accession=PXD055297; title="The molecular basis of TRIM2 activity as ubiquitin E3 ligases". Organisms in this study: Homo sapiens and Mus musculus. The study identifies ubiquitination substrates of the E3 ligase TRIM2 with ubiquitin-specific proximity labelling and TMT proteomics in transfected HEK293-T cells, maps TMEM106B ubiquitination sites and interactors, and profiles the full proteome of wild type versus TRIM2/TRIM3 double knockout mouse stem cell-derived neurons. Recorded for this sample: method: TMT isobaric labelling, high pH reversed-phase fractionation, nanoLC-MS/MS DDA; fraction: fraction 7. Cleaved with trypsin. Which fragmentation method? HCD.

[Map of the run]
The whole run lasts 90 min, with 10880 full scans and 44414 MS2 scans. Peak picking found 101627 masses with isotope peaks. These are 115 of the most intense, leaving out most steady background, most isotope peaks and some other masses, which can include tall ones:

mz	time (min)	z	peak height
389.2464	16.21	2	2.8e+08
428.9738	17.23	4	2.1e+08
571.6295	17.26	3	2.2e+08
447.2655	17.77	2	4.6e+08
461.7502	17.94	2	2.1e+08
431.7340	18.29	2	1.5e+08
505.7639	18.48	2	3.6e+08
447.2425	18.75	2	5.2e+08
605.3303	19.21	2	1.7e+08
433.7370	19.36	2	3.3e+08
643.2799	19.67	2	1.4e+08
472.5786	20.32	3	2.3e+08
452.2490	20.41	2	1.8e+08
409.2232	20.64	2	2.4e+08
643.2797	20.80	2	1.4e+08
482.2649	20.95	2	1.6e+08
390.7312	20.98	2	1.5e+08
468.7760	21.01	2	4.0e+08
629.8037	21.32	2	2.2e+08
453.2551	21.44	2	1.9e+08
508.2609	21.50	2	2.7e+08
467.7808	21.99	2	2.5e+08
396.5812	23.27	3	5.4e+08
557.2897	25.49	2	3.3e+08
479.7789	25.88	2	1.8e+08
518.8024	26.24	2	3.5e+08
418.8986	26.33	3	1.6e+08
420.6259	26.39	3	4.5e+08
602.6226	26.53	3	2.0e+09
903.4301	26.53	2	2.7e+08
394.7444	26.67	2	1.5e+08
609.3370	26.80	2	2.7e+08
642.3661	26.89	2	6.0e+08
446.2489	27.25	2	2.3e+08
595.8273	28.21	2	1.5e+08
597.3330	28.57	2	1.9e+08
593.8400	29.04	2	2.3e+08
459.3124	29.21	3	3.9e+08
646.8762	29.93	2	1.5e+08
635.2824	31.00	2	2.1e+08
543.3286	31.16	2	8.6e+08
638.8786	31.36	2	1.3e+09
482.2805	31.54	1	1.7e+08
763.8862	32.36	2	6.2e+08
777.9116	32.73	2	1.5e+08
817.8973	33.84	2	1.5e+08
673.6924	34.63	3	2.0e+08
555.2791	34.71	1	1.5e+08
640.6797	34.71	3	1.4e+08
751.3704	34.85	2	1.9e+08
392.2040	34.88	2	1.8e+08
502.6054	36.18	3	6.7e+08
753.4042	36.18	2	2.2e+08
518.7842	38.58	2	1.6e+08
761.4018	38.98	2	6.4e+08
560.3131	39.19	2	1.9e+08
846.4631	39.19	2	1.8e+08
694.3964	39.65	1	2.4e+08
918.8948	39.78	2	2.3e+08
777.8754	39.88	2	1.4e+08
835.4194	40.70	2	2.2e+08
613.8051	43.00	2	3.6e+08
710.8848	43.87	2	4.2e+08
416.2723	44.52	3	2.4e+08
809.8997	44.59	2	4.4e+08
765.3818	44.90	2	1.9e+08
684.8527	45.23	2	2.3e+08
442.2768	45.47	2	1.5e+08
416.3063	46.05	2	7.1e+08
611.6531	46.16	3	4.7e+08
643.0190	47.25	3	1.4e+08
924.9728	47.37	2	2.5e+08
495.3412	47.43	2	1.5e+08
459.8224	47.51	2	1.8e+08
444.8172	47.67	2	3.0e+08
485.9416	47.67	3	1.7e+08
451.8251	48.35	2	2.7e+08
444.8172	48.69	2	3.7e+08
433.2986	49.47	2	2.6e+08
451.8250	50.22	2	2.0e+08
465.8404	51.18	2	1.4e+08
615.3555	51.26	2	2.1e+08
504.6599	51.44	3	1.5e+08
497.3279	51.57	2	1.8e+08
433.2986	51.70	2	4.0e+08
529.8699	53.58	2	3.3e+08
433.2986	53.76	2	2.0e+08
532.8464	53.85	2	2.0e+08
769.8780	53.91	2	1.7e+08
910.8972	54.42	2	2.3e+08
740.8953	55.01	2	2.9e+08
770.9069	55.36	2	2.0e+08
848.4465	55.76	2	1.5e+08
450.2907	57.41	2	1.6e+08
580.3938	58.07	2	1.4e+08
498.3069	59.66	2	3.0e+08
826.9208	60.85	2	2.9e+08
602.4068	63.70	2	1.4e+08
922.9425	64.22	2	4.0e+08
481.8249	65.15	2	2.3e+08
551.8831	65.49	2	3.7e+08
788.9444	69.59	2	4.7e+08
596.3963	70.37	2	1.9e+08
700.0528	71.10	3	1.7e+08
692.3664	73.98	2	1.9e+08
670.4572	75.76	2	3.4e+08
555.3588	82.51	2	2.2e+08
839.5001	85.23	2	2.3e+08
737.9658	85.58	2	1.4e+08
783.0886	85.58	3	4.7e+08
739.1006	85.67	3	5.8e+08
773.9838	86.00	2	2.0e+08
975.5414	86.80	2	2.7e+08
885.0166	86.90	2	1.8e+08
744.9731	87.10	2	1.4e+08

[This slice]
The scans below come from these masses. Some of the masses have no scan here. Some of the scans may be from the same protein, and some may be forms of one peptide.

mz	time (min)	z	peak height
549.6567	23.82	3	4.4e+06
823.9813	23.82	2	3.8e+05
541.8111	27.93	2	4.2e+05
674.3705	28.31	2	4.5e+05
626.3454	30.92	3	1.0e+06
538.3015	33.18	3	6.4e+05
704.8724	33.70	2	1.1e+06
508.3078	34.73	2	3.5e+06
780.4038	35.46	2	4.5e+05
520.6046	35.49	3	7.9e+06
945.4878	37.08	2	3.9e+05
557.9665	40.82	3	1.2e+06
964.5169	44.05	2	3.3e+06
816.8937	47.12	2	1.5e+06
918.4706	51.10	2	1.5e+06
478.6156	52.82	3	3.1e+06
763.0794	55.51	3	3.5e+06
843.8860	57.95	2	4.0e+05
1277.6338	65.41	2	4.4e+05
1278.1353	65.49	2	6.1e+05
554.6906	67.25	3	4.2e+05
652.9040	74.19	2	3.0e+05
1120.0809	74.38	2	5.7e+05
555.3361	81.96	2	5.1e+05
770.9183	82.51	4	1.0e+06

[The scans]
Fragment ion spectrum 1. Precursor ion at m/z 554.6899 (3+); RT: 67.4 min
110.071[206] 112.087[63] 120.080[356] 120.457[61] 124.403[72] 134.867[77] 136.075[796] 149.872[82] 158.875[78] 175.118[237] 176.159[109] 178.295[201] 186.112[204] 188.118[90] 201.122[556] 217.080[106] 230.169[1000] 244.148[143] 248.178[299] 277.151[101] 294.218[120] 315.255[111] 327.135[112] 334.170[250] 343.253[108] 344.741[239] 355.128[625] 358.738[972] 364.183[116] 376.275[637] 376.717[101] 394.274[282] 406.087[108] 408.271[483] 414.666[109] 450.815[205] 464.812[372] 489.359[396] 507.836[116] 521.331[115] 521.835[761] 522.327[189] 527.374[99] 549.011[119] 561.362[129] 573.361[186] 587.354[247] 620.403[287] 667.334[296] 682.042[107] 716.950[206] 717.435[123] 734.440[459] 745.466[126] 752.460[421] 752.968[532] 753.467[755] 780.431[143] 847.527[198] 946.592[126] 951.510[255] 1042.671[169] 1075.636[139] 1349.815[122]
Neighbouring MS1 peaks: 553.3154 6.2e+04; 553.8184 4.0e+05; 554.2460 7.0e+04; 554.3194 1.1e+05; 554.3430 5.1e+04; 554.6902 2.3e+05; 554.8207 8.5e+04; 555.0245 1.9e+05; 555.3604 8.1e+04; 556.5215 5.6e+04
Fragment ions: [(230.169, "whole tag"), (358.738, "b2++"), (521.835, "b5++"), (376.275, "y1"), (408.271, "b3++"), (734.440, "y4"), (489.359, "y2"), (464.812, "b4++"), (620.403, "y3"), (587.354, "b6++"), (847.527, "y5"), (1042.671, "b5"), (1075.636, "y7"), (946.592, "y6"), (294.218, "b1++"), (549.011, "prec-NH3+++")]
Candidates:
* [TMT6plex]-K[TMT6plex]EVLNMLK[TMT6plex] - confident

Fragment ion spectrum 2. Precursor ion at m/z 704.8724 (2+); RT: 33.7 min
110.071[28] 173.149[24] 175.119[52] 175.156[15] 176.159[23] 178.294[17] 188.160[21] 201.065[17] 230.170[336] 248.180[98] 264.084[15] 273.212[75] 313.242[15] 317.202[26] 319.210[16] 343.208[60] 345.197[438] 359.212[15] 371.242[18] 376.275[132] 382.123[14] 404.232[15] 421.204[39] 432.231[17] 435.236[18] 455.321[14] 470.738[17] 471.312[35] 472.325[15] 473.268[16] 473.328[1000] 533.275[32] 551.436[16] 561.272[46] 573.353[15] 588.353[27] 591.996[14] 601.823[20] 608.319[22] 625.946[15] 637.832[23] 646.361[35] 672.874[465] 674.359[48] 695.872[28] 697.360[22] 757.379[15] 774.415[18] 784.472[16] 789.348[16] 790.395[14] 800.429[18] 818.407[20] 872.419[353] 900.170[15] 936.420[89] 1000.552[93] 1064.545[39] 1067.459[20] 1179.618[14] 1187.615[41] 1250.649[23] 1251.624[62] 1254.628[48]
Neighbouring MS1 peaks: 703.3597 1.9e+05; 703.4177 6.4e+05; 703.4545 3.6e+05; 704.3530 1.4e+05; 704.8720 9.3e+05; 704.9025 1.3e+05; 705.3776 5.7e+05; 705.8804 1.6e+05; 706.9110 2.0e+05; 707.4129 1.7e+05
Fragment ions: [(473.328, "y2"), (672.874, "prec-CH4SO++"), (345.197, "b1"), (872.419, "b6-CH4SO"), (230.170, "whole tag"), (376.275, "y1"), (1000.552, "y7-CH4SO"), (936.420, "b6"), (674.359, "b4"), (561.272, "b3"), (1064.545, "y7"), (646.361, "a4"), (533.275, "a3"), (695.872, "prec-H2O++"), (588.353, "y3"), (317.202, "a1"), (432.231, "b2"), (784.472, "y5-CH4SO"), (404.232, "a2")]
Candidates:
* [TMT6plex]-N[Deamidated]SELM[Oxidation]DPK[TMT6plex] - confident

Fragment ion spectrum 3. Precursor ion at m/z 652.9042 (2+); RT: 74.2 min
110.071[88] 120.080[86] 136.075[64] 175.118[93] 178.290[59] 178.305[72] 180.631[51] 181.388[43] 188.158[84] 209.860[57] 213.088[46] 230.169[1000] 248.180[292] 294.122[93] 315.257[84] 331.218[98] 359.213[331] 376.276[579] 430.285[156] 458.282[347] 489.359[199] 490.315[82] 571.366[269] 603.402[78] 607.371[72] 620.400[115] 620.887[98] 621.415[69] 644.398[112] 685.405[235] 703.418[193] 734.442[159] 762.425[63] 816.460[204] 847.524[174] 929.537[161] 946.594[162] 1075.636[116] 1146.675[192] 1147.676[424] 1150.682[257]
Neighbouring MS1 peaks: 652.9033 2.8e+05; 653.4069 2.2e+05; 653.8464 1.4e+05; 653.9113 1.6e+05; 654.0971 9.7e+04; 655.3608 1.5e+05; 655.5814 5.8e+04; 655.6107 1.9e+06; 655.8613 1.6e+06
Against scan 1, the neutral mass is about 357.25 Da lighter. Shared peaks include scan 1's y1, y2, y3, y4, y5 and y6. Moved by the same mass: scan 1's b5 to 685.405 (b4 here).
Fragment ions: [(230.169, "whole tag"), (376.276, "y1"), (458.282, "b2"), (359.213, "b1"), (571.366, "b3"), (685.405, "b4"), (489.359, "y2"), (847.524, "y5"), (946.594, "y6"), (929.537, "b6"), (734.442, "y4"), (430.285, "a2"), (620.400, "y3"), (331.218, "a1")]
Candidates:
* [TMT6plex]-EVLNMLK[TMT6plex] - confident

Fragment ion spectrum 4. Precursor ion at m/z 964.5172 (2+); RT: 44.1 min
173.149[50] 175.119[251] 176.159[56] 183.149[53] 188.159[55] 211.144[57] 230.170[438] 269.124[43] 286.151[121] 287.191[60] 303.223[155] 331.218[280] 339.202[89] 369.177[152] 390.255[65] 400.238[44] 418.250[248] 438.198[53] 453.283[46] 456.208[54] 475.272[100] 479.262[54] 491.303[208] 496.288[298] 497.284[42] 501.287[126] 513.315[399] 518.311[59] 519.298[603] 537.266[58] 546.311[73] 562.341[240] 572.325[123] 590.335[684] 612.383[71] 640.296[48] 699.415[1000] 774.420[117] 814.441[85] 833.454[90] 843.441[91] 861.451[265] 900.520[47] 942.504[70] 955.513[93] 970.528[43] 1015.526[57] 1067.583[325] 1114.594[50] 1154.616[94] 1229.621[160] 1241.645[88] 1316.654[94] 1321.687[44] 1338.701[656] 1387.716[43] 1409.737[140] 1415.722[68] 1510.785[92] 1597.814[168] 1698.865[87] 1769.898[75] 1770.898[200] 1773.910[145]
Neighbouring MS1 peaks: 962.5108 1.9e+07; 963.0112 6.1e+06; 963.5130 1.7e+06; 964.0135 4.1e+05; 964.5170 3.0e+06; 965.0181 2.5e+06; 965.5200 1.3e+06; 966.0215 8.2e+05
Fragment ions: [(699.415, "y6"), (590.335, "b4"), (1338.701, "y13"), (519.298, "b3"), (230.170, "whole tag"), (513.315, "y4"), (1067.583, "y10"), (496.288, "y4-NH3"), (331.218, "b1"), (861.451, "b7"), (175.119, "y1"), (418.250, "b2"), (562.341, "a4"), (491.303, "a3"), (1597.814, "y16"), (1229.621, "b11"), (303.223, "a1"), (369.177, "int PSSP"), (1409.737, "y14"), (501.287, "b3-H2O"), (572.325, "b4-H2O"), (286.151, "y2-NH3"), (774.420, "b6"), (1154.616, "y11"), (1316.654, "b12"), (955.513, "prec-H2O++"), (1510.785, "y15"), (843.441, "b7-H2O"), (833.454, "a7"), (339.202, "int PLQ"), (1241.645, "y12"), (814.441, "y7"), (612.383, "y5"), (1415.722, "b13"), (390.255, "a2"), (1015.526, "b9"), (211.144, "int PL"), (456.208, "int PGVDS"), (183.149, "int PL-CO"), (1114.594, "b10"), (400.238, "b2-H2O"), (970.528, "y9")]
Candidates:
* [TMT6plex]-TSTAPSSPGVDSVPLQR - confident

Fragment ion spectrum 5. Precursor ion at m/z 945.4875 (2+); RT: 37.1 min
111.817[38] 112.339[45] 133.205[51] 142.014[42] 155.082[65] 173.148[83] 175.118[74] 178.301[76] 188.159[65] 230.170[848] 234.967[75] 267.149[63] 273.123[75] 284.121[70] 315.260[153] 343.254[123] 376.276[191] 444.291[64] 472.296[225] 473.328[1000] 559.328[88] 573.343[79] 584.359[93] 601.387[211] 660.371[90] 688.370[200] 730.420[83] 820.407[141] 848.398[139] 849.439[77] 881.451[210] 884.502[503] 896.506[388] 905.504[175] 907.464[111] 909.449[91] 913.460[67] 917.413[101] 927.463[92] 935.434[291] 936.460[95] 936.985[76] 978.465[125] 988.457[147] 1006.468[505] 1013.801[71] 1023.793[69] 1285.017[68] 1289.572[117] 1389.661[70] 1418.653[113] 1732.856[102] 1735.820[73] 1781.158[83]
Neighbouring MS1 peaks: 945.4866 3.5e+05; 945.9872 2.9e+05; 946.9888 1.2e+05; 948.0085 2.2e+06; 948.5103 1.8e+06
Fragment ions: [(473.328, "y2"), (230.170, "whole tag"), (1006.468, "b7"), (884.502, "y6"), (935.434, "b6"), (472.296, "b2"), (601.387, "y3"), (688.370, "b4"), (376.276, "y1"), (315.260, "a1"), (988.457, "b7-H2O"), (820.407, "a5"), (848.398, "b5"), (343.254, "b1"), (917.413, "b6-H2O"), (584.359, "y3-NH3"), (660.371, "a4"), (559.328, "b3"), (730.420, "y4"), (284.121, "int PGE"), (155.082, "int PG")]
Candidates:
* [TMT6plex]-LESEC[Carbamidomethyl]SAPGEQPK[TMT6plex] - confident

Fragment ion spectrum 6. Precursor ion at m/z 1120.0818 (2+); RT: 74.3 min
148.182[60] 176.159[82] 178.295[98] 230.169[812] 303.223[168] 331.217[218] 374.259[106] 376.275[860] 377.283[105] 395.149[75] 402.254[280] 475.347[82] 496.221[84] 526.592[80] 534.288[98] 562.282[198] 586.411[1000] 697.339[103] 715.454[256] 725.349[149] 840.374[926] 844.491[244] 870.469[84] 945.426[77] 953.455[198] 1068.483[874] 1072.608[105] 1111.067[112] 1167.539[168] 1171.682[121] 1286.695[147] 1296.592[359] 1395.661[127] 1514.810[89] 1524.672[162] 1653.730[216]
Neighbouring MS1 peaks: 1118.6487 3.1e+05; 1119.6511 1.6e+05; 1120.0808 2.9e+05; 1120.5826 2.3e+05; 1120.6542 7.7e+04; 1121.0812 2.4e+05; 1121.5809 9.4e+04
Fragment ions: [(586.411, "y3"), (840.374, "b5"), (1068.483, "b7"), (376.275, "y1"), (230.169, "whole tag"), (1296.592, "b9"), (402.254, "b2"), (715.454, "y4"), (844.491, "y5"), (331.217, "b1"), (1653.730, "b12"), (953.455, "b6"), (562.282, "b3"), (303.223, "a1"), (1167.539, "b8"), (725.349, "b4"), (1286.695, "y9"), (1395.661, "b10"), (1171.682, "y8"), (1111.067, "prec-H2O++"), (374.259, "a2"), (1072.608, "y7"), (534.288, "a3"), (1514.810, "y11")]
Candidates:
* [TMT6plex]-TAC[Carbamidomethyl]YDIDVEVEEPLK[TMT6plex] - confident

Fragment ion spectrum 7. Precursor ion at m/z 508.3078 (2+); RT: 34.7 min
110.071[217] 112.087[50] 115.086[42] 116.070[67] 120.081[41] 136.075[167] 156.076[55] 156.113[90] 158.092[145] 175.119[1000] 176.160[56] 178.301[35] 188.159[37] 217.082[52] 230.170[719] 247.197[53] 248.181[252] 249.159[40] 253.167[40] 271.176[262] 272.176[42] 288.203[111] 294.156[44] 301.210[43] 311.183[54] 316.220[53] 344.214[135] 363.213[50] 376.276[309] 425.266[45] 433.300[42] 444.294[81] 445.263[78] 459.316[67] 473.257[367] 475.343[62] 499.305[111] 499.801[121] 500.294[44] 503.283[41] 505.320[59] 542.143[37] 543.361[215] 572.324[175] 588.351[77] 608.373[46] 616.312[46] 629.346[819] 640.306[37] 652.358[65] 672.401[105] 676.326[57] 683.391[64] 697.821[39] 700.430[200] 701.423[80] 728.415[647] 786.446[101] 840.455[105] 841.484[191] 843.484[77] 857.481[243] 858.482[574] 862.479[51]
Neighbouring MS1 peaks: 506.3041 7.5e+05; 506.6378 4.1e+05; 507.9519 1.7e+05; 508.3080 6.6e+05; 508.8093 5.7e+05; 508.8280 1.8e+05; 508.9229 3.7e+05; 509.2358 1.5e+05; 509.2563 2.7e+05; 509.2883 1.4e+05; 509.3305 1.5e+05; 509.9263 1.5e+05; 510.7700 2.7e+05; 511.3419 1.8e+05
Fragment ions: [(175.119, "y1"), (629.346, "b4"), (230.170, "whole tag"), (728.415, "b5"), (473.257, "b2"), (271.176, "y2-NH3"), (543.361, "y5"), (572.324, "b3"), (158.092, "y1-NH3"), (344.214, "b1"), (499.801, "prec-NH3++"), (499.305, "prec-H2O++"), (288.203, "y2"), (672.401, "y6"), (444.294, "y4"), (445.263, "a2"), (316.220, "a1"), (112.087, "imm(R-NH3)")]
Candidates:
* [TMT6plex]-NEVGVLR - confident

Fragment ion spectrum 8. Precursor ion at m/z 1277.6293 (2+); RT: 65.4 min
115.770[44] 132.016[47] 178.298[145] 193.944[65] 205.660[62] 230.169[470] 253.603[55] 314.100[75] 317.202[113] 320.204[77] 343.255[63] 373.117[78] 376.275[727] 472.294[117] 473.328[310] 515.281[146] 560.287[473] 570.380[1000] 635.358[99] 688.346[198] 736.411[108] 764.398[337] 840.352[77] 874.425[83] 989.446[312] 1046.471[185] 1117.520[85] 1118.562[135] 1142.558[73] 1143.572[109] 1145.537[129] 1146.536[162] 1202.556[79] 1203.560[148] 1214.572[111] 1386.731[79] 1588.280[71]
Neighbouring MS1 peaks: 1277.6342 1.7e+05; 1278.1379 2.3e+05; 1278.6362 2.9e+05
Fragment ions: [(570.380, "y3"), (376.275, "y1"), (560.287, "b3"), (230.169, "whole tag"), (989.446, "b6"), (473.328, "y2"), (688.346, "b4"), (1046.471, "b7"), (1146.536, "b8 isotope"), (1145.537, "b8"), (317.202, "b1"), (874.425, "b5"), (1202.556, "b9"), (373.117, "int PDC[Carbamidomethyl]"), (1142.558, "y8")]
Candidates:
* [TMT6plex]-SQDQWDGVGPLPDC[Carbamidomethyl]AEPPK[TMT6plex] - confident

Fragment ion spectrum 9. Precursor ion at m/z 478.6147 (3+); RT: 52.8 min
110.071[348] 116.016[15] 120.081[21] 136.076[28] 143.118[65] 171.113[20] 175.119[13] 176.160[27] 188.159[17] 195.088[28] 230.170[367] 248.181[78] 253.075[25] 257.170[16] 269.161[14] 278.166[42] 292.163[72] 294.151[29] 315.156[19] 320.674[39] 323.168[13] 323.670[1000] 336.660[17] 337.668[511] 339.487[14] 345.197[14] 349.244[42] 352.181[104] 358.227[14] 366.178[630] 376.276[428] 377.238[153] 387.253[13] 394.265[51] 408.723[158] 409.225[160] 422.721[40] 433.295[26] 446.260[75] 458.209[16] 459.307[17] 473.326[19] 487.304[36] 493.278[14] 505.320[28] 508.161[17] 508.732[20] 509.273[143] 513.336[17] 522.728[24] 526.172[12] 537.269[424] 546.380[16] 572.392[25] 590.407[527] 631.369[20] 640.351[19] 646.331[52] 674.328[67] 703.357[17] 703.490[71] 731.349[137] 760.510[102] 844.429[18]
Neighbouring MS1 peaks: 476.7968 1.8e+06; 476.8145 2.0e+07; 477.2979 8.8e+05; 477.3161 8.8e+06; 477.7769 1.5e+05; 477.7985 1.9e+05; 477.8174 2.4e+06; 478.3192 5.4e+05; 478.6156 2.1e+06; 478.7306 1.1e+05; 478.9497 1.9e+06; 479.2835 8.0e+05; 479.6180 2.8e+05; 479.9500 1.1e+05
Fragment ions: [(366.178, "b4++"), (590.407, "y3"), (337.668, "b3++"), (376.276, "y1"), (537.269, "b2"), (230.170, "whole tag"), (110.071, "imm(H)"), (377.238, "b1"), (509.273, "a2"), (731.349, "b4"), (760.510, "y5"), (703.490, "y4"), (674.328, "b3"), (143.118, "int GI-CO"), (646.331, "a3"), (349.244, "a1"), (422.721, "b5++"), (195.088, "int HG"), (572.392, "y3-H2O"), (120.081, "imm(F)"), (171.113, "int GI"), (844.429, "b5"), (703.357, "a4")]
Candidates:
* [TMT6plex]-FC[Carbamidomethyl]HGILTK[TMT6plex] - confident

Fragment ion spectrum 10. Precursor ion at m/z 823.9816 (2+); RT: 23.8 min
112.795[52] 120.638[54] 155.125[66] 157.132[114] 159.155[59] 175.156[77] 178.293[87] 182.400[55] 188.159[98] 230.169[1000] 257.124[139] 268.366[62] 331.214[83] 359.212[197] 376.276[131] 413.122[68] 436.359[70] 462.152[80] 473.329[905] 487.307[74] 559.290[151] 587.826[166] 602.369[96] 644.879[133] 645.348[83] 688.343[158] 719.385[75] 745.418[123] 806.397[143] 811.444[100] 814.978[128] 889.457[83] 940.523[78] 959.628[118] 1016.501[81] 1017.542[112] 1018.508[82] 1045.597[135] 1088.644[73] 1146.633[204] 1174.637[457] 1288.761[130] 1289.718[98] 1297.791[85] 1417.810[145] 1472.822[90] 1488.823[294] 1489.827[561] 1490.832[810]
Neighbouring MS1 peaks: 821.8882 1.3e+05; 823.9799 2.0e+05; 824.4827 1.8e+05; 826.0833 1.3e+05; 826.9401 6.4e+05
Fragment ions: [(230.169, "whole tag"), (473.329, "y2"), (1174.637, "b6"), (1146.633, "a6"), (359.212, "b1"), (587.826, "b6++"), (688.343, "b4"), (559.290, "b3"), (1045.597, "b5"), (644.879, "y7++"), (376.276, "y1"), (1288.761, "y7"), (814.978, "prec-H2O++"), (959.628, "y4"), (602.369, "y3"), (331.214, "a1")]
Candidates:
* [TMT6plex]-EAEEK[TMT6plex]EPK[TMT6plex] - confident

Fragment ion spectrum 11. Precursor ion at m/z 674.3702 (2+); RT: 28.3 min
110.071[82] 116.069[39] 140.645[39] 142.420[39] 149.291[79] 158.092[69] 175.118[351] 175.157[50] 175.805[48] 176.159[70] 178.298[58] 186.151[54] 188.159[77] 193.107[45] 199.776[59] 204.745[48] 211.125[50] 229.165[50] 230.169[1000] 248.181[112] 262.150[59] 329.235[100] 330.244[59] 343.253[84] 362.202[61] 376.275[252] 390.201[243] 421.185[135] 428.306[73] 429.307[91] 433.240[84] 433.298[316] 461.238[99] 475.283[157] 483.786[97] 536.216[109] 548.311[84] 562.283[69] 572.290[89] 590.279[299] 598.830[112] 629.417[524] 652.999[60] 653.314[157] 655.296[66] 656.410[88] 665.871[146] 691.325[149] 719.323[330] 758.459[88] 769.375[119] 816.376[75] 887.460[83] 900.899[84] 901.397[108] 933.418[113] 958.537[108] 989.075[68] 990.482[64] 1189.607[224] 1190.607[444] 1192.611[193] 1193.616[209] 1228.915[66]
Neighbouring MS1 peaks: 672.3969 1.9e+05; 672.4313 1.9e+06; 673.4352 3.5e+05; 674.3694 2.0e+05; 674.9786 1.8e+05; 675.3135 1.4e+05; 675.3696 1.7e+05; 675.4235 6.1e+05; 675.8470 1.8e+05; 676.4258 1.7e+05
Fragment ions: [(230.169, "whole tag"), (629.417, "y4"), (719.323, "b4"), (433.298, "y2"), (590.279, "b3"), (376.275, "y1"), (390.201, "b1"), (691.325, "a4"), (958.537, "y7"), (461.238, "b2"), (758.459, "y5"), (433.240, "a2"), (816.376, "b5"), (562.283, "a3"), (362.202, "a1")]
Candidates:
* [TMT6plex]-C[Carbamidomethyl]AEEPVGK[TMT6plex] - confident

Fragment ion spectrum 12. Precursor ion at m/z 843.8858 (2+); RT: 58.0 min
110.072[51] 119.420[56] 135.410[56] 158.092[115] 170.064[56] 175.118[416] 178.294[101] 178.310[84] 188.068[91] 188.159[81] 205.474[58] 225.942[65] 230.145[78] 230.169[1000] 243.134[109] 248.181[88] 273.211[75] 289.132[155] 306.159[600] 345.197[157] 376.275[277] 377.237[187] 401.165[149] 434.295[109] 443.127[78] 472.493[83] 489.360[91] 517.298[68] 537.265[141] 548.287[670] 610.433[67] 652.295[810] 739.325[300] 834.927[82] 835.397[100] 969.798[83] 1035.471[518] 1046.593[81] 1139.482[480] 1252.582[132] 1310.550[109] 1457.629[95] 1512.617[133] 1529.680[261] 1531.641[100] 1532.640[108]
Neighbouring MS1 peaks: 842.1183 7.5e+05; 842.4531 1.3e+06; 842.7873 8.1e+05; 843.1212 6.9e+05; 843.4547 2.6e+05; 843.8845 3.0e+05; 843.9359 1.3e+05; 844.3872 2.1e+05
Fragment ions: [(230.169, "whole tag"), (652.295, "b3"), (548.287, "y4"), (306.159, "y2"), (1035.471, "y9"), (1139.482, "b8"), (175.118, "y1"), (739.325, "b4"), (377.237, "b1"), (289.132, "y2-NH3"), (401.165, "int DSPT"), (537.265, "b2"), (1252.582, "b9"), (158.092, "y1-NH3"), (243.134, "int LE")]
Candidates:
* [TMT6plex]-FC[Carbamidomethyl]DSPTSDLEMR - confident

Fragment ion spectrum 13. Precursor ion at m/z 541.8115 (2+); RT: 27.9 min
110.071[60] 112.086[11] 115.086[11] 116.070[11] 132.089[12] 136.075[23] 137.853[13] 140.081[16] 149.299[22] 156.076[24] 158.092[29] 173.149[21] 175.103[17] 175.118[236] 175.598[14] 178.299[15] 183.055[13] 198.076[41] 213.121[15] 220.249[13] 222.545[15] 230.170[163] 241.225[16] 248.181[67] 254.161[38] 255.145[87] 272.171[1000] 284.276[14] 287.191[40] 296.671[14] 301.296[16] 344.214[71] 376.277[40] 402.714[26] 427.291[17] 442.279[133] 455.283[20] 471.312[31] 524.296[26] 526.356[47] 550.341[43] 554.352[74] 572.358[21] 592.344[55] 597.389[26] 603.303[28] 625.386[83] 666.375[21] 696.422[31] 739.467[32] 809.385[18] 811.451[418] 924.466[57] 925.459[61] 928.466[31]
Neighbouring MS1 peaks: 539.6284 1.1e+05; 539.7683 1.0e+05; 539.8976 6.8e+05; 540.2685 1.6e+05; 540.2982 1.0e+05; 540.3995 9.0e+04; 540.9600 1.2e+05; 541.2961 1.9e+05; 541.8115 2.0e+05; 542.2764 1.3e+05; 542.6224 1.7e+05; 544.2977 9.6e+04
Fragment ions: [(272.171, "y2"), (811.451, "b7"), (175.118, "y1"), (230.170, "whole tag"), (255.145, "y2-NH3"), (625.386, "b5"), (554.352, "b4"), (344.214, "b2"), (526.356, "a4"), (287.191, "b1"), (254.161, "y2-H2O"), (696.422, "b6"), (158.092, "y1-NH3"), (597.389, "a5"), (112.086, "imm(R-NH3)")]
Candidates:
* [TMT6plex]-GGPLAADPR - confident

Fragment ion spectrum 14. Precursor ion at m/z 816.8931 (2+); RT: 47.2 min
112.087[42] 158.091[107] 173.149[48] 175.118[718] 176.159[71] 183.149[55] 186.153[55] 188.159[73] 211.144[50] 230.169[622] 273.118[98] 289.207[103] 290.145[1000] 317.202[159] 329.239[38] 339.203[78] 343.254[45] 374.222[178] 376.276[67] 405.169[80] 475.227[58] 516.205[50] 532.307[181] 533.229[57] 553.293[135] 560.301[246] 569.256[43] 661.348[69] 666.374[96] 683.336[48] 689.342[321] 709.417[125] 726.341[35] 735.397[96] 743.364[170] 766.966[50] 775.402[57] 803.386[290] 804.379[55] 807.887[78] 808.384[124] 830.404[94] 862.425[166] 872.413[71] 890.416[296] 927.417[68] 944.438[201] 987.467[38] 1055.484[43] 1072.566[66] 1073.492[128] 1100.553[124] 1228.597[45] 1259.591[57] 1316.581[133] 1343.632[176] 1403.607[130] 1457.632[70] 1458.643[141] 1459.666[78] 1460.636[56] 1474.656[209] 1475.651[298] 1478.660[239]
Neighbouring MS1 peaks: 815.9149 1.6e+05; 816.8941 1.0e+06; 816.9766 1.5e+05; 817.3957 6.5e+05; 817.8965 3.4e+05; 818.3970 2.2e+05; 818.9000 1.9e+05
Fragment ions: [(290.145, "y2"), (175.118, "y1"), (230.169, "whole tag"), (689.342, "b4"), (890.416, "b6"), (803.386, "b5"), (560.301, "b3"), (944.438, "y8"), (532.307, "a3"), (374.222, "b2"), (1343.632, "b10"), (743.364, "y6"), (862.425, "a6"), (317.202, "b1"), (1316.581, "y11"), (1100.553, "b8"), (808.384, "prec-NH3++"), (158.091, "y1-NH3"), (289.207, "a1"), (273.118, "y2-NH3"), (830.404, "y7"), (405.169, "y3"), (807.887, "prec-H2O++"), (339.203, "int PLQ"), (872.413, "b6-H2O"), (661.348, "a4"), (927.417, "y8-NH3"), (533.229, "y4"), (183.149, "int PL-CO"), (211.144, "int PL"), (516.205, "y4-NH3"), (569.256, "int PLQDD"), (112.087, "imm(R-NH3)"), (987.467, "b7"), (726.341, "y6-NH3")]
Candidates:
* [TMT6plex]-SGWENSPLQDDR - confident

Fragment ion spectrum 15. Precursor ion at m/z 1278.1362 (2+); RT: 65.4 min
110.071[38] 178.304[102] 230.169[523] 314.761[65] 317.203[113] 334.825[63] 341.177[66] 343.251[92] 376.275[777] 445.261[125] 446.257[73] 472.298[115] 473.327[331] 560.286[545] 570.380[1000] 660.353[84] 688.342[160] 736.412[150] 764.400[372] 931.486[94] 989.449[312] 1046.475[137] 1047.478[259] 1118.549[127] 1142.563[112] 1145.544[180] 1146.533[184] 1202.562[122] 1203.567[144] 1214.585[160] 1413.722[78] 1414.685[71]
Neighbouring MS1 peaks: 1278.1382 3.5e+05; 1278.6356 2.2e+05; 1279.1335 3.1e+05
Fragment ions: [(570.380, "y3"), (376.275, "y1"), (560.286, "b3"), (230.169, "whole tag"), (473.327, "y2"), (989.449, "b6"), (1047.478, "b7 isotope"), (1145.544, "b8"), (688.342, "b4"), (1203.567, "b9 isotope"), (1046.475, "b7"), (445.261, "b2"), (1202.562, "b9"), (317.203, "b1"), (1142.563, "y8"), (660.353, "a4")]
Candidates:
* [TMT6plex]-SQDQWDGVGPLPDC[Carbamidomethyl]AEPPK[TMT6plex] isolated at M+1 - confident

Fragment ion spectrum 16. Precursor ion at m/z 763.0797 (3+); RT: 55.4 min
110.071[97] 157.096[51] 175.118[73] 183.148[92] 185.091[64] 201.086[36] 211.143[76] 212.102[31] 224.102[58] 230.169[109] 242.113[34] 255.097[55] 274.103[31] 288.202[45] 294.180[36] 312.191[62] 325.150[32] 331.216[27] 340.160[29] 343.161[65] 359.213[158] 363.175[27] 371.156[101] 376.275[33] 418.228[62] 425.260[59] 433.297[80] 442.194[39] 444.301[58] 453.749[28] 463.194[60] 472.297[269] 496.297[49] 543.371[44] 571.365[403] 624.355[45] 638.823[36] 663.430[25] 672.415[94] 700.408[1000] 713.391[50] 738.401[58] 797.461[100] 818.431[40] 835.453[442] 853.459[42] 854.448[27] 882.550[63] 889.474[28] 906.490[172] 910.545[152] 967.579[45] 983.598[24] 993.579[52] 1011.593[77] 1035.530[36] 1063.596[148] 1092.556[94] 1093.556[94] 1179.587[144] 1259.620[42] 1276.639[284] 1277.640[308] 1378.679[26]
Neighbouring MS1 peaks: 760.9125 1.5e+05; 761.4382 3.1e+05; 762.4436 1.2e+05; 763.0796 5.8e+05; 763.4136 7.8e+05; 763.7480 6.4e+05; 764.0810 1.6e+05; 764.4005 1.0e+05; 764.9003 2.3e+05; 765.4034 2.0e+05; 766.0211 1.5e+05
Fragment ions: [(700.408, "b4"), (835.453, "y7"), (571.365, "b3"), (1277.640, "y12 isotope"), (1276.639, "y12"), (472.297, "b2"), (906.490, "y8"), (359.213, "b1"), (910.545, "b6"), (1179.587, "y11"), (230.169, "whole tag"), (371.156, "int PSGE"), (797.461, "b5"), (110.071, "imm(H)"), (1093.556, "y10 isotope"), (672.415, "a4"), (1092.556, "y10"), (183.148, "int PL-CO"), (1011.593, "b7"), (211.143, "int PL"), (175.118, "y1"), (343.161, "int TPSG"), (185.091, "int PS"), (882.550, "a6"), (312.191, "int PLT"), (418.228, "y7++"), (425.260, "y3"), (444.301, "a2"), (738.401, "y6"), (224.102, "int PSG-H2O"), (993.579, "b7-H2O"), (157.096, "int PS-CO"), (496.297, "y4"), (288.202, "y2"), (624.355, "y5"), (543.371, "a3"), (1259.620, "y12-NH3"), (818.431, "y7-NH3"), (442.194, "int PSGEA"), (1035.530, "y9"), (294.180, "int PLT-H2O"), (201.086, "int EA"), (638.823, "y12++"), (242.113, "int PSG"), (212.102, "int PN"), (274.103, "int SGE"), (340.160, "int PNQ"), (453.749, "y8++"), (331.216, "a1"), (983.598, "a7")]
Candidates:
* [TMT6plex]-ELVEPLTPSGEAPNQAHLR - confident

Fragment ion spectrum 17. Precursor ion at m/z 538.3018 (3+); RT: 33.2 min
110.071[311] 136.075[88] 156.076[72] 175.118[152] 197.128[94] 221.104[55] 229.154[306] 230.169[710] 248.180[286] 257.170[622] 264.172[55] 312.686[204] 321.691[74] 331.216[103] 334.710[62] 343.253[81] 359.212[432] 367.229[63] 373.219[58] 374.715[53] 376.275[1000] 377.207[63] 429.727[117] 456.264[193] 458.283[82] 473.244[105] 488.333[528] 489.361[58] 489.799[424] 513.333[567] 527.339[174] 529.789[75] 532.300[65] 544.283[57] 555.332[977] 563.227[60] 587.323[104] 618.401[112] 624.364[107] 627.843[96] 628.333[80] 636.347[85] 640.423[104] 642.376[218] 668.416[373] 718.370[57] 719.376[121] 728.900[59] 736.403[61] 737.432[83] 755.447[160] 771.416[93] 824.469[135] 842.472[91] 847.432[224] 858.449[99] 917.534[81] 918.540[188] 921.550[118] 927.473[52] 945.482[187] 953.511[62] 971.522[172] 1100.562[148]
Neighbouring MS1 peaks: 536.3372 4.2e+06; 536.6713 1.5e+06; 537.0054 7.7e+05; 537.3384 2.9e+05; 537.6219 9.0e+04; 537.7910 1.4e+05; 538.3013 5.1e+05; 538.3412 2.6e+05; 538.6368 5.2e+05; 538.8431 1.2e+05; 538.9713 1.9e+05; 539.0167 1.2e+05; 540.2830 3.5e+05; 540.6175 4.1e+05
Fragment ions: [(376.275, "y1"), (555.332, "b3"), (230.169, "whole tag"), (257.170, "y2++"), (513.333, "y2"), (359.212, "b1"), (668.416, "b4"), (110.071, "imm(H)"), (642.376, "y3"), (312.686, "y3-H2O++"), (456.264, "b2"), (945.482, "y6"), (527.339, "a3"), (971.522, "b7"), (755.447, "b5"), (1100.562, "b8"), (824.469, "b6-H2O"), (429.727, "y5++"), (624.364, "y3-H2O"), (473.244, "y6++"), (640.423, "a4"), (331.216, "a1"), (858.449, "y5"), (627.843, "y9++"), (197.128, "int PV"), (771.416, "y4"), (842.472, "b6"), (737.432, "b5-H2O"), (529.789, "y7++"), (321.691, "y3++"), (532.300, "prec-H2O+++"), (377.207, "y4-H2O++"), (953.511, "b7-H2O"), (927.473, "y6-H2O")]
Candidates:
* [TMT6plex]-EPVISSEEHK[TMT6plex] - confident

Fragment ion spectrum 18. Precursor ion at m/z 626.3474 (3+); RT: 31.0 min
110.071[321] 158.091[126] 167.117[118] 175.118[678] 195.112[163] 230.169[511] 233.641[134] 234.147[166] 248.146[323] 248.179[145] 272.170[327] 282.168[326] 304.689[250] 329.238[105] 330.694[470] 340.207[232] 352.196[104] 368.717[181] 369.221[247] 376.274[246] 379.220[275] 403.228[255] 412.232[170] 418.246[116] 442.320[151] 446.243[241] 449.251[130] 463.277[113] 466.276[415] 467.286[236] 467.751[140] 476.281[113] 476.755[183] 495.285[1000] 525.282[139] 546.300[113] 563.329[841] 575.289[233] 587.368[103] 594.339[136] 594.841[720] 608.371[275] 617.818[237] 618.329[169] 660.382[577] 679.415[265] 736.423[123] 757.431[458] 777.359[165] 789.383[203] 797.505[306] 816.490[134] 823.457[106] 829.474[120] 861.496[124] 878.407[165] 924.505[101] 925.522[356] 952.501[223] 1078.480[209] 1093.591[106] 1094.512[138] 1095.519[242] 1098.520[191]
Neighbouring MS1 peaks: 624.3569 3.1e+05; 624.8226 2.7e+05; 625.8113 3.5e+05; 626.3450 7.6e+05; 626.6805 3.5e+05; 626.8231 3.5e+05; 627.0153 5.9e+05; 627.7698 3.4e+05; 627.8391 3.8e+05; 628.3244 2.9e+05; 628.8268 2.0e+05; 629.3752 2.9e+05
Fragment ions: [(495.285, "b3"), (563.329, "y5"), (175.118, "y1"), (660.382, "y6"), (230.169, "whole tag"), (330.694, "y6++"), (757.431, "y7"), (466.276, "y4"), (925.522, "y9"), (272.170, "y2"), (282.168, "y5++"), (248.146, "b3++"), (110.071, "imm(H)"), (379.220, "y7++"), (608.371, "b4"), (679.415, "b5"), (403.228, "b7-H2O++"), (304.689, "b4++"), (369.221, "y3"), (467.286, "a3"), (340.207, "b5++"), (952.501, "b8"), (476.755, "b8++"), (368.717, "b6++"), (412.232, "b7++"), (195.112, "int PP"), (467.751, "b8-H2O++"), (525.282, "b9++"), (233.641, "y4++"), (449.251, "y4-NH3"), (158.091, "y1-NH3"), (736.423, "b6"), (167.117, "int PP-CO"), (546.300, "y5-NH3"), (823.457, "b7"), (352.196, "y3-NH3"), (924.505, "a8")]
Candidates:
* [TMT6plex]-AGHLAGSEPAPPPPPPR - confident

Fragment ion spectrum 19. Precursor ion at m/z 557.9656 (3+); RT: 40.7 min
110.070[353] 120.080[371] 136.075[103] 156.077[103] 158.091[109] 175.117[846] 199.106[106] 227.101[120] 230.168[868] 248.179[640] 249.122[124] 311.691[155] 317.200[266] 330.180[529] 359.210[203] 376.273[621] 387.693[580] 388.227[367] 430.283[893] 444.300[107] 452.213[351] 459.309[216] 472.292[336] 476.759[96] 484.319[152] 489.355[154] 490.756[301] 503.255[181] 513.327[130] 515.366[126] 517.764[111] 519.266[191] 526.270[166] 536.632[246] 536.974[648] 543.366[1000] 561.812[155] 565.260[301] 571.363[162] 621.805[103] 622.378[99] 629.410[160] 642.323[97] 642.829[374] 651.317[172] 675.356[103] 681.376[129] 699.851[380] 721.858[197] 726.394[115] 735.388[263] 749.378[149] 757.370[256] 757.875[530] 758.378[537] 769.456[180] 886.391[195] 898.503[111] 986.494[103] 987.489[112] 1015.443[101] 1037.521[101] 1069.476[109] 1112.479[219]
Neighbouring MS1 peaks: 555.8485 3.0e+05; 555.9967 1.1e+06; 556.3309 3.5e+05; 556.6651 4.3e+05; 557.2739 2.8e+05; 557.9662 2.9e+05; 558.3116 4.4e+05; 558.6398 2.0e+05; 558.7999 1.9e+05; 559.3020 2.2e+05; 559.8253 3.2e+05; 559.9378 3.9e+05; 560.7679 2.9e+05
Fragment ions: [(543.366, "b3"), (430.283, "b2"), (230.168, "whole tag"), (175.117, "y1"), (387.693, "y6++"), (330.180, "y5++"), (699.851, "b10++"), (642.829, "b9++"), (388.227, "y3"), (452.213, "y7++"), (565.260, "y9++"), (317.200, "b1"), (1112.479, "y9-NH3"), (886.391, "y7-NH3"), (503.255, "y4"), (769.456, "b5"), (749.378, "b11++"), (515.366, "a3"), (227.101, "int PE"), (898.503, "b6"), (158.091, "y1-NH3"), (199.106, "int PE-CO"), (621.805, "y10++"), (1015.443, "y8-NH3"), (642.323, "y5-NH3")]
Candidates:
* [TMT6plex]-SLLPEEDRDNVR - confident

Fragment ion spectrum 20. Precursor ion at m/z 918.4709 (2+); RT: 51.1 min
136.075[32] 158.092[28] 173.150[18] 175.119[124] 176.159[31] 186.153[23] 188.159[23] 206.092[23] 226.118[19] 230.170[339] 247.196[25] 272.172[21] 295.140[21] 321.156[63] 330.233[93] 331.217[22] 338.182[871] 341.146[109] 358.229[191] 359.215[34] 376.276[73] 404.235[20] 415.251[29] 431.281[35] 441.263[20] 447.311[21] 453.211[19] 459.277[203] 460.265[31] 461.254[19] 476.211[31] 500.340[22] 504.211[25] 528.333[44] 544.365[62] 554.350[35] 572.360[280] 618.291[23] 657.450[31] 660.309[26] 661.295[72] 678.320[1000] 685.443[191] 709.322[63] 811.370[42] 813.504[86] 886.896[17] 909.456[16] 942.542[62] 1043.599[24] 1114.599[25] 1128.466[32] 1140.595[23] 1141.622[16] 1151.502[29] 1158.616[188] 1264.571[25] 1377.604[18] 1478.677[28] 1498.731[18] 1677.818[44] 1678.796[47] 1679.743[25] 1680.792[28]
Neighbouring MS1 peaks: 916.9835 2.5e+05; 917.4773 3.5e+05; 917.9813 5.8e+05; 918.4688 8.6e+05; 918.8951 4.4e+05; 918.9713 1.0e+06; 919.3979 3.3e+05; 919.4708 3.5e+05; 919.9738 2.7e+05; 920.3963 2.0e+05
Fragment ions: [(678.320, "y6"), (338.182, "y2"), (230.170, "whole tag"), (572.360, "b3"), (459.277, "b2"), (358.229, "b1"), (685.443, "b4"), (1158.616, "b8"), (175.119, "y1"), (341.146, "int DPGA"), (330.233, "a1"), (813.504, "b5"), (661.295, "y6-NH3"), (321.156, "y2-NH3"), (544.365, "a3"), (942.542, "b6"), (554.350, "b3-H2O"), (431.281, "a2"), (136.075, "imm(Y)"), (657.450, "a4"), (1151.502, "y10"), (158.092, "y1-NH3"), (660.309, "y6-H2O"), (1264.571, "y11"), (504.211, "int PGADY"), (1043.599, "b7"), (441.263, "b2-H2O"), (453.211, "y3"), (226.118, "int PGA"), (909.456, "prec-H2O++")]
Candidates:
* [TMT6plex]-QTLIQETDPGADYR - confident

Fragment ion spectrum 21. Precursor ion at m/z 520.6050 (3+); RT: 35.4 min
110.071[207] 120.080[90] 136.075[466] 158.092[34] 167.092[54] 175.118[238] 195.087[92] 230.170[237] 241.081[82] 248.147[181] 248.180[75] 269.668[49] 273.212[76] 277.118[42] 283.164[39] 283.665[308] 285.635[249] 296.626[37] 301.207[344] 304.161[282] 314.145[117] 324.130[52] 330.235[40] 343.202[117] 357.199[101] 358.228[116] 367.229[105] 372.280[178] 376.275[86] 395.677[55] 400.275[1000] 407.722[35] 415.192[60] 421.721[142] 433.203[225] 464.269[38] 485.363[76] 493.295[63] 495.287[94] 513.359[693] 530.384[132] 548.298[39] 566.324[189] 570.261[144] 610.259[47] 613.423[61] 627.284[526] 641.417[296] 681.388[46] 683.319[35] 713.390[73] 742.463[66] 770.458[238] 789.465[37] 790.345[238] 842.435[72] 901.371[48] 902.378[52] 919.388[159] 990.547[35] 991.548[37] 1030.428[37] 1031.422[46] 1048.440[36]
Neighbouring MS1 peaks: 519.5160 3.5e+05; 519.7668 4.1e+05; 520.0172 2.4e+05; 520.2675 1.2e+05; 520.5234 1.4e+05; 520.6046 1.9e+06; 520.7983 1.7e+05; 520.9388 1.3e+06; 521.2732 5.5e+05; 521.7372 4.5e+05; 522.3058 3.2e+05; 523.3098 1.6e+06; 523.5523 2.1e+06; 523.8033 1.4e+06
Fragment ions: [(400.275, "b2"), (513.359, "b3"), (627.284, "y5"), (136.075, "imm(Y)"), (301.207, "b1"), (641.417, "b4"), (304.161, "y2"), (285.635, "y4++"), (175.118, "y1"), (770.458, "b5"), (790.345, "y6"), (230.170, "whole tag"), (433.203, "y3"), (110.071, "imm(H)"), (372.280, "a2"), (919.388, "y7"), (570.261, "y4"), (314.145, "y5++"), (195.087, "int GH"), (273.212, "a1"), (485.363, "a3"), (742.463, "a5"), (613.423, "a4"), (415.192, "y3-H2O"), (395.677, "y6++"), (167.092, "int GH-CO"), (324.130, "int GHE"), (902.378, "y7-H2O isotope"), (901.371, "y7-H2O"), (610.259, "y5-NH3"), (277.118, "y4-NH3++"), (1030.428, "y8-NH3"), (991.548, "b7 isotope"), (990.547, "b7"), (158.092, "y1-NH3")]
Candidates:
* [TMT6plex]-AVLQEYGHEER - confident

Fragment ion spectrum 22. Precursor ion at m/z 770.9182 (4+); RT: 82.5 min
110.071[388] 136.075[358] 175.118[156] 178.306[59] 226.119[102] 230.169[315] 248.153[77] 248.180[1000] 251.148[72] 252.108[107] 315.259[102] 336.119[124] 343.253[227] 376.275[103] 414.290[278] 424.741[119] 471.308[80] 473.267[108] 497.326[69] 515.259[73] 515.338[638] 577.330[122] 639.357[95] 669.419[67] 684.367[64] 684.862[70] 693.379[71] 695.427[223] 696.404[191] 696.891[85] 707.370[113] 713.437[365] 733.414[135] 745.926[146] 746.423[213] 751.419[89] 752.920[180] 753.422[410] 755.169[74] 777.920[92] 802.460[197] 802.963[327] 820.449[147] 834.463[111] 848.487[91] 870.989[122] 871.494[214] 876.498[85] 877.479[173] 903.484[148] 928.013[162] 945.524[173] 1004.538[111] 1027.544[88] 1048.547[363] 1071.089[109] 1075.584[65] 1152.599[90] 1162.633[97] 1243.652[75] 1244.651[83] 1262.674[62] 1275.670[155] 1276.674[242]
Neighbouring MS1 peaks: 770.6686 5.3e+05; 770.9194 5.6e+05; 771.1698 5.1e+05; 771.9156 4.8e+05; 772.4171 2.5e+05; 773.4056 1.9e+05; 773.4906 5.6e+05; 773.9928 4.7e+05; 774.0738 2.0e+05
Fragment ions: -
Candidates: unknown

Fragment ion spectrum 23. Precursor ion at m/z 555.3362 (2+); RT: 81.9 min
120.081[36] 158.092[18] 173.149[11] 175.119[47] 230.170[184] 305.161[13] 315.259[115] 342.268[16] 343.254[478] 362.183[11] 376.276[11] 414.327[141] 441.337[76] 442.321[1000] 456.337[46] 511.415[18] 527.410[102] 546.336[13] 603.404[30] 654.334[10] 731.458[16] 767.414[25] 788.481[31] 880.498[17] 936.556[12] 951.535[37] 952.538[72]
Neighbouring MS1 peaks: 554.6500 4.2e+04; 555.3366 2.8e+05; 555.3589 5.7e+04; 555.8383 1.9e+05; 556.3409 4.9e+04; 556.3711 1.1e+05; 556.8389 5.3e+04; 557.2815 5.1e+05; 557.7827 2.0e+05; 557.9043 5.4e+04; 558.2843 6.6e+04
Fragment ions: [(343.254, "b1"), (230.170, "whole tag"), (315.259, "a1"), (175.119, "y1"), (456.337, "b2"), (120.081, "imm(F)"), (788.481, "b5"), (603.404, "b3"), (767.414, "y6"), (158.092, "y1-NH3"), (731.458, "b4"), (546.336, "prec-H2O++"), (305.161, "y2-NH3"), (362.183, "y3-NH3"), (654.334, "y5")]
Candidates:
* [TMT6plex]-LLFQGFR - confident

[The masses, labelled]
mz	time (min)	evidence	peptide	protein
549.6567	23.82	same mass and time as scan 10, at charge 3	[TMT6plex]-EAEEK[TMT6plex]EPK[TMT6plex]	Glg1
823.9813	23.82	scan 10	[TMT6plex]-EAEEK[TMT6plex]EPK[TMT6plex]	Glg1
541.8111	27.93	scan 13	[TMT6plex]-GGPLAADPR	Cstf2t
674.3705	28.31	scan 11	[TMT6plex]-C[Carbamidomethyl]AEEPVGK[TMT6plex]	Glg1
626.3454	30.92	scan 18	[TMT6plex]-AGHLAGSEPAPPPPPPR	Ctnnd2
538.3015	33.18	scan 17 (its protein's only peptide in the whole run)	[TMT6plex]-EPVISSEEHK[TMT6plex]	Cfap298 (rests on one peptide)
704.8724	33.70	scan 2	[TMT6plex]-N[Deamidated]SELM[Oxidation]DPK[TMT6plex]	Glg1
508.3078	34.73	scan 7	[TMT6plex]-NEVGVLR	Braf
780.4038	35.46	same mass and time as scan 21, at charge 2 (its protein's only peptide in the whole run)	[TMT6plex]-AVLQEYGHEER	Trim32 (rests on one peptide)
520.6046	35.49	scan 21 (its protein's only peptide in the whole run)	[TMT6plex]-AVLQEYGHEER	Trim32 (rests on one peptide)
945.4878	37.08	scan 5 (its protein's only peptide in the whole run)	[TMT6plex]-LESEC[Carbamidomethyl]SAPGEQPK[TMT6plex]	Slc4a10 (or a close relative) (rests on one peptide)
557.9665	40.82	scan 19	[TMT6plex]-SLLPEEDRDNVR	Fhip1b
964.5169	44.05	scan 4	[TMT6plex]-TSTAPSSPGVDSVPLQR	Ctnnd2
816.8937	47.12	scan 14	[TMT6plex]-SGWENSPLQDDR	Ctnnd2
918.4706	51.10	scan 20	[TMT6plex]-QTLIQETDPGADYR	Glg1
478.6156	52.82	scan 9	[TMT6plex]-FC[Carbamidomethyl]HGILTK[TMT6plex]	Glg1
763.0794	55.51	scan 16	[TMT6plex]-ELVEPLTPSGEAPNQAHLR	Egfr
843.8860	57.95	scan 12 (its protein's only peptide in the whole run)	[TMT6plex]-FC[Carbamidomethyl]DSPTSDLEMR	Znf609 (rests on one peptide)
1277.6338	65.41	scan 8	[TMT6plex]-SQDQWDGVGPLPDC[Carbamidomethyl]AEPPK[TMT6plex]	Ctnnd2
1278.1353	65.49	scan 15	[TMT6plex]-SQDQWDGVGPLPDC[Carbamidomethyl]AEPPK[TMT6plex] isolated at M+1	Ctnnd2
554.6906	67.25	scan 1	[TMT6plex]-K[TMT6plex]EVLNMLK[TMT6plex]	Glg1
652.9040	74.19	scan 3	[TMT6plex]-EVLNMLK[TMT6plex]	Glg1
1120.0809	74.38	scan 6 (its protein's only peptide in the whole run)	[TMT6plex]-TAC[Carbamidomethyl]YDIDVEVEEPLK[TMT6plex]	Smarcd3 (rests on one peptide)
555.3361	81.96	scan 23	[TMT6plex]-LLFQGFR	Braf
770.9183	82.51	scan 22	unknown	-

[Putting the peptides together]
- Scans 1, 2, 3, 9, 10, 11 and 20: 7 peptides of Golgi apparatus protein 1 (Glg1, Q61543). These scans cover residues 186-193, 273-280, 481-494, 905-912, 945-952 and 1044-1051 of its 1175 residues.
- Scans 4, 8, 14, 15 and 18: 4 peptides of Catenin delta-2 (Ctnnd2, O35927). These scans cover residues 210-226, 452-468, 688-699 and 815-833 of its 1247 residues.
- Scans 7 and 23: 2 peptides of Serine/threonine-protein kinase B-raf (Braf, P28028). These scans cover residues 238-244 and 485-491 of its 751 residues.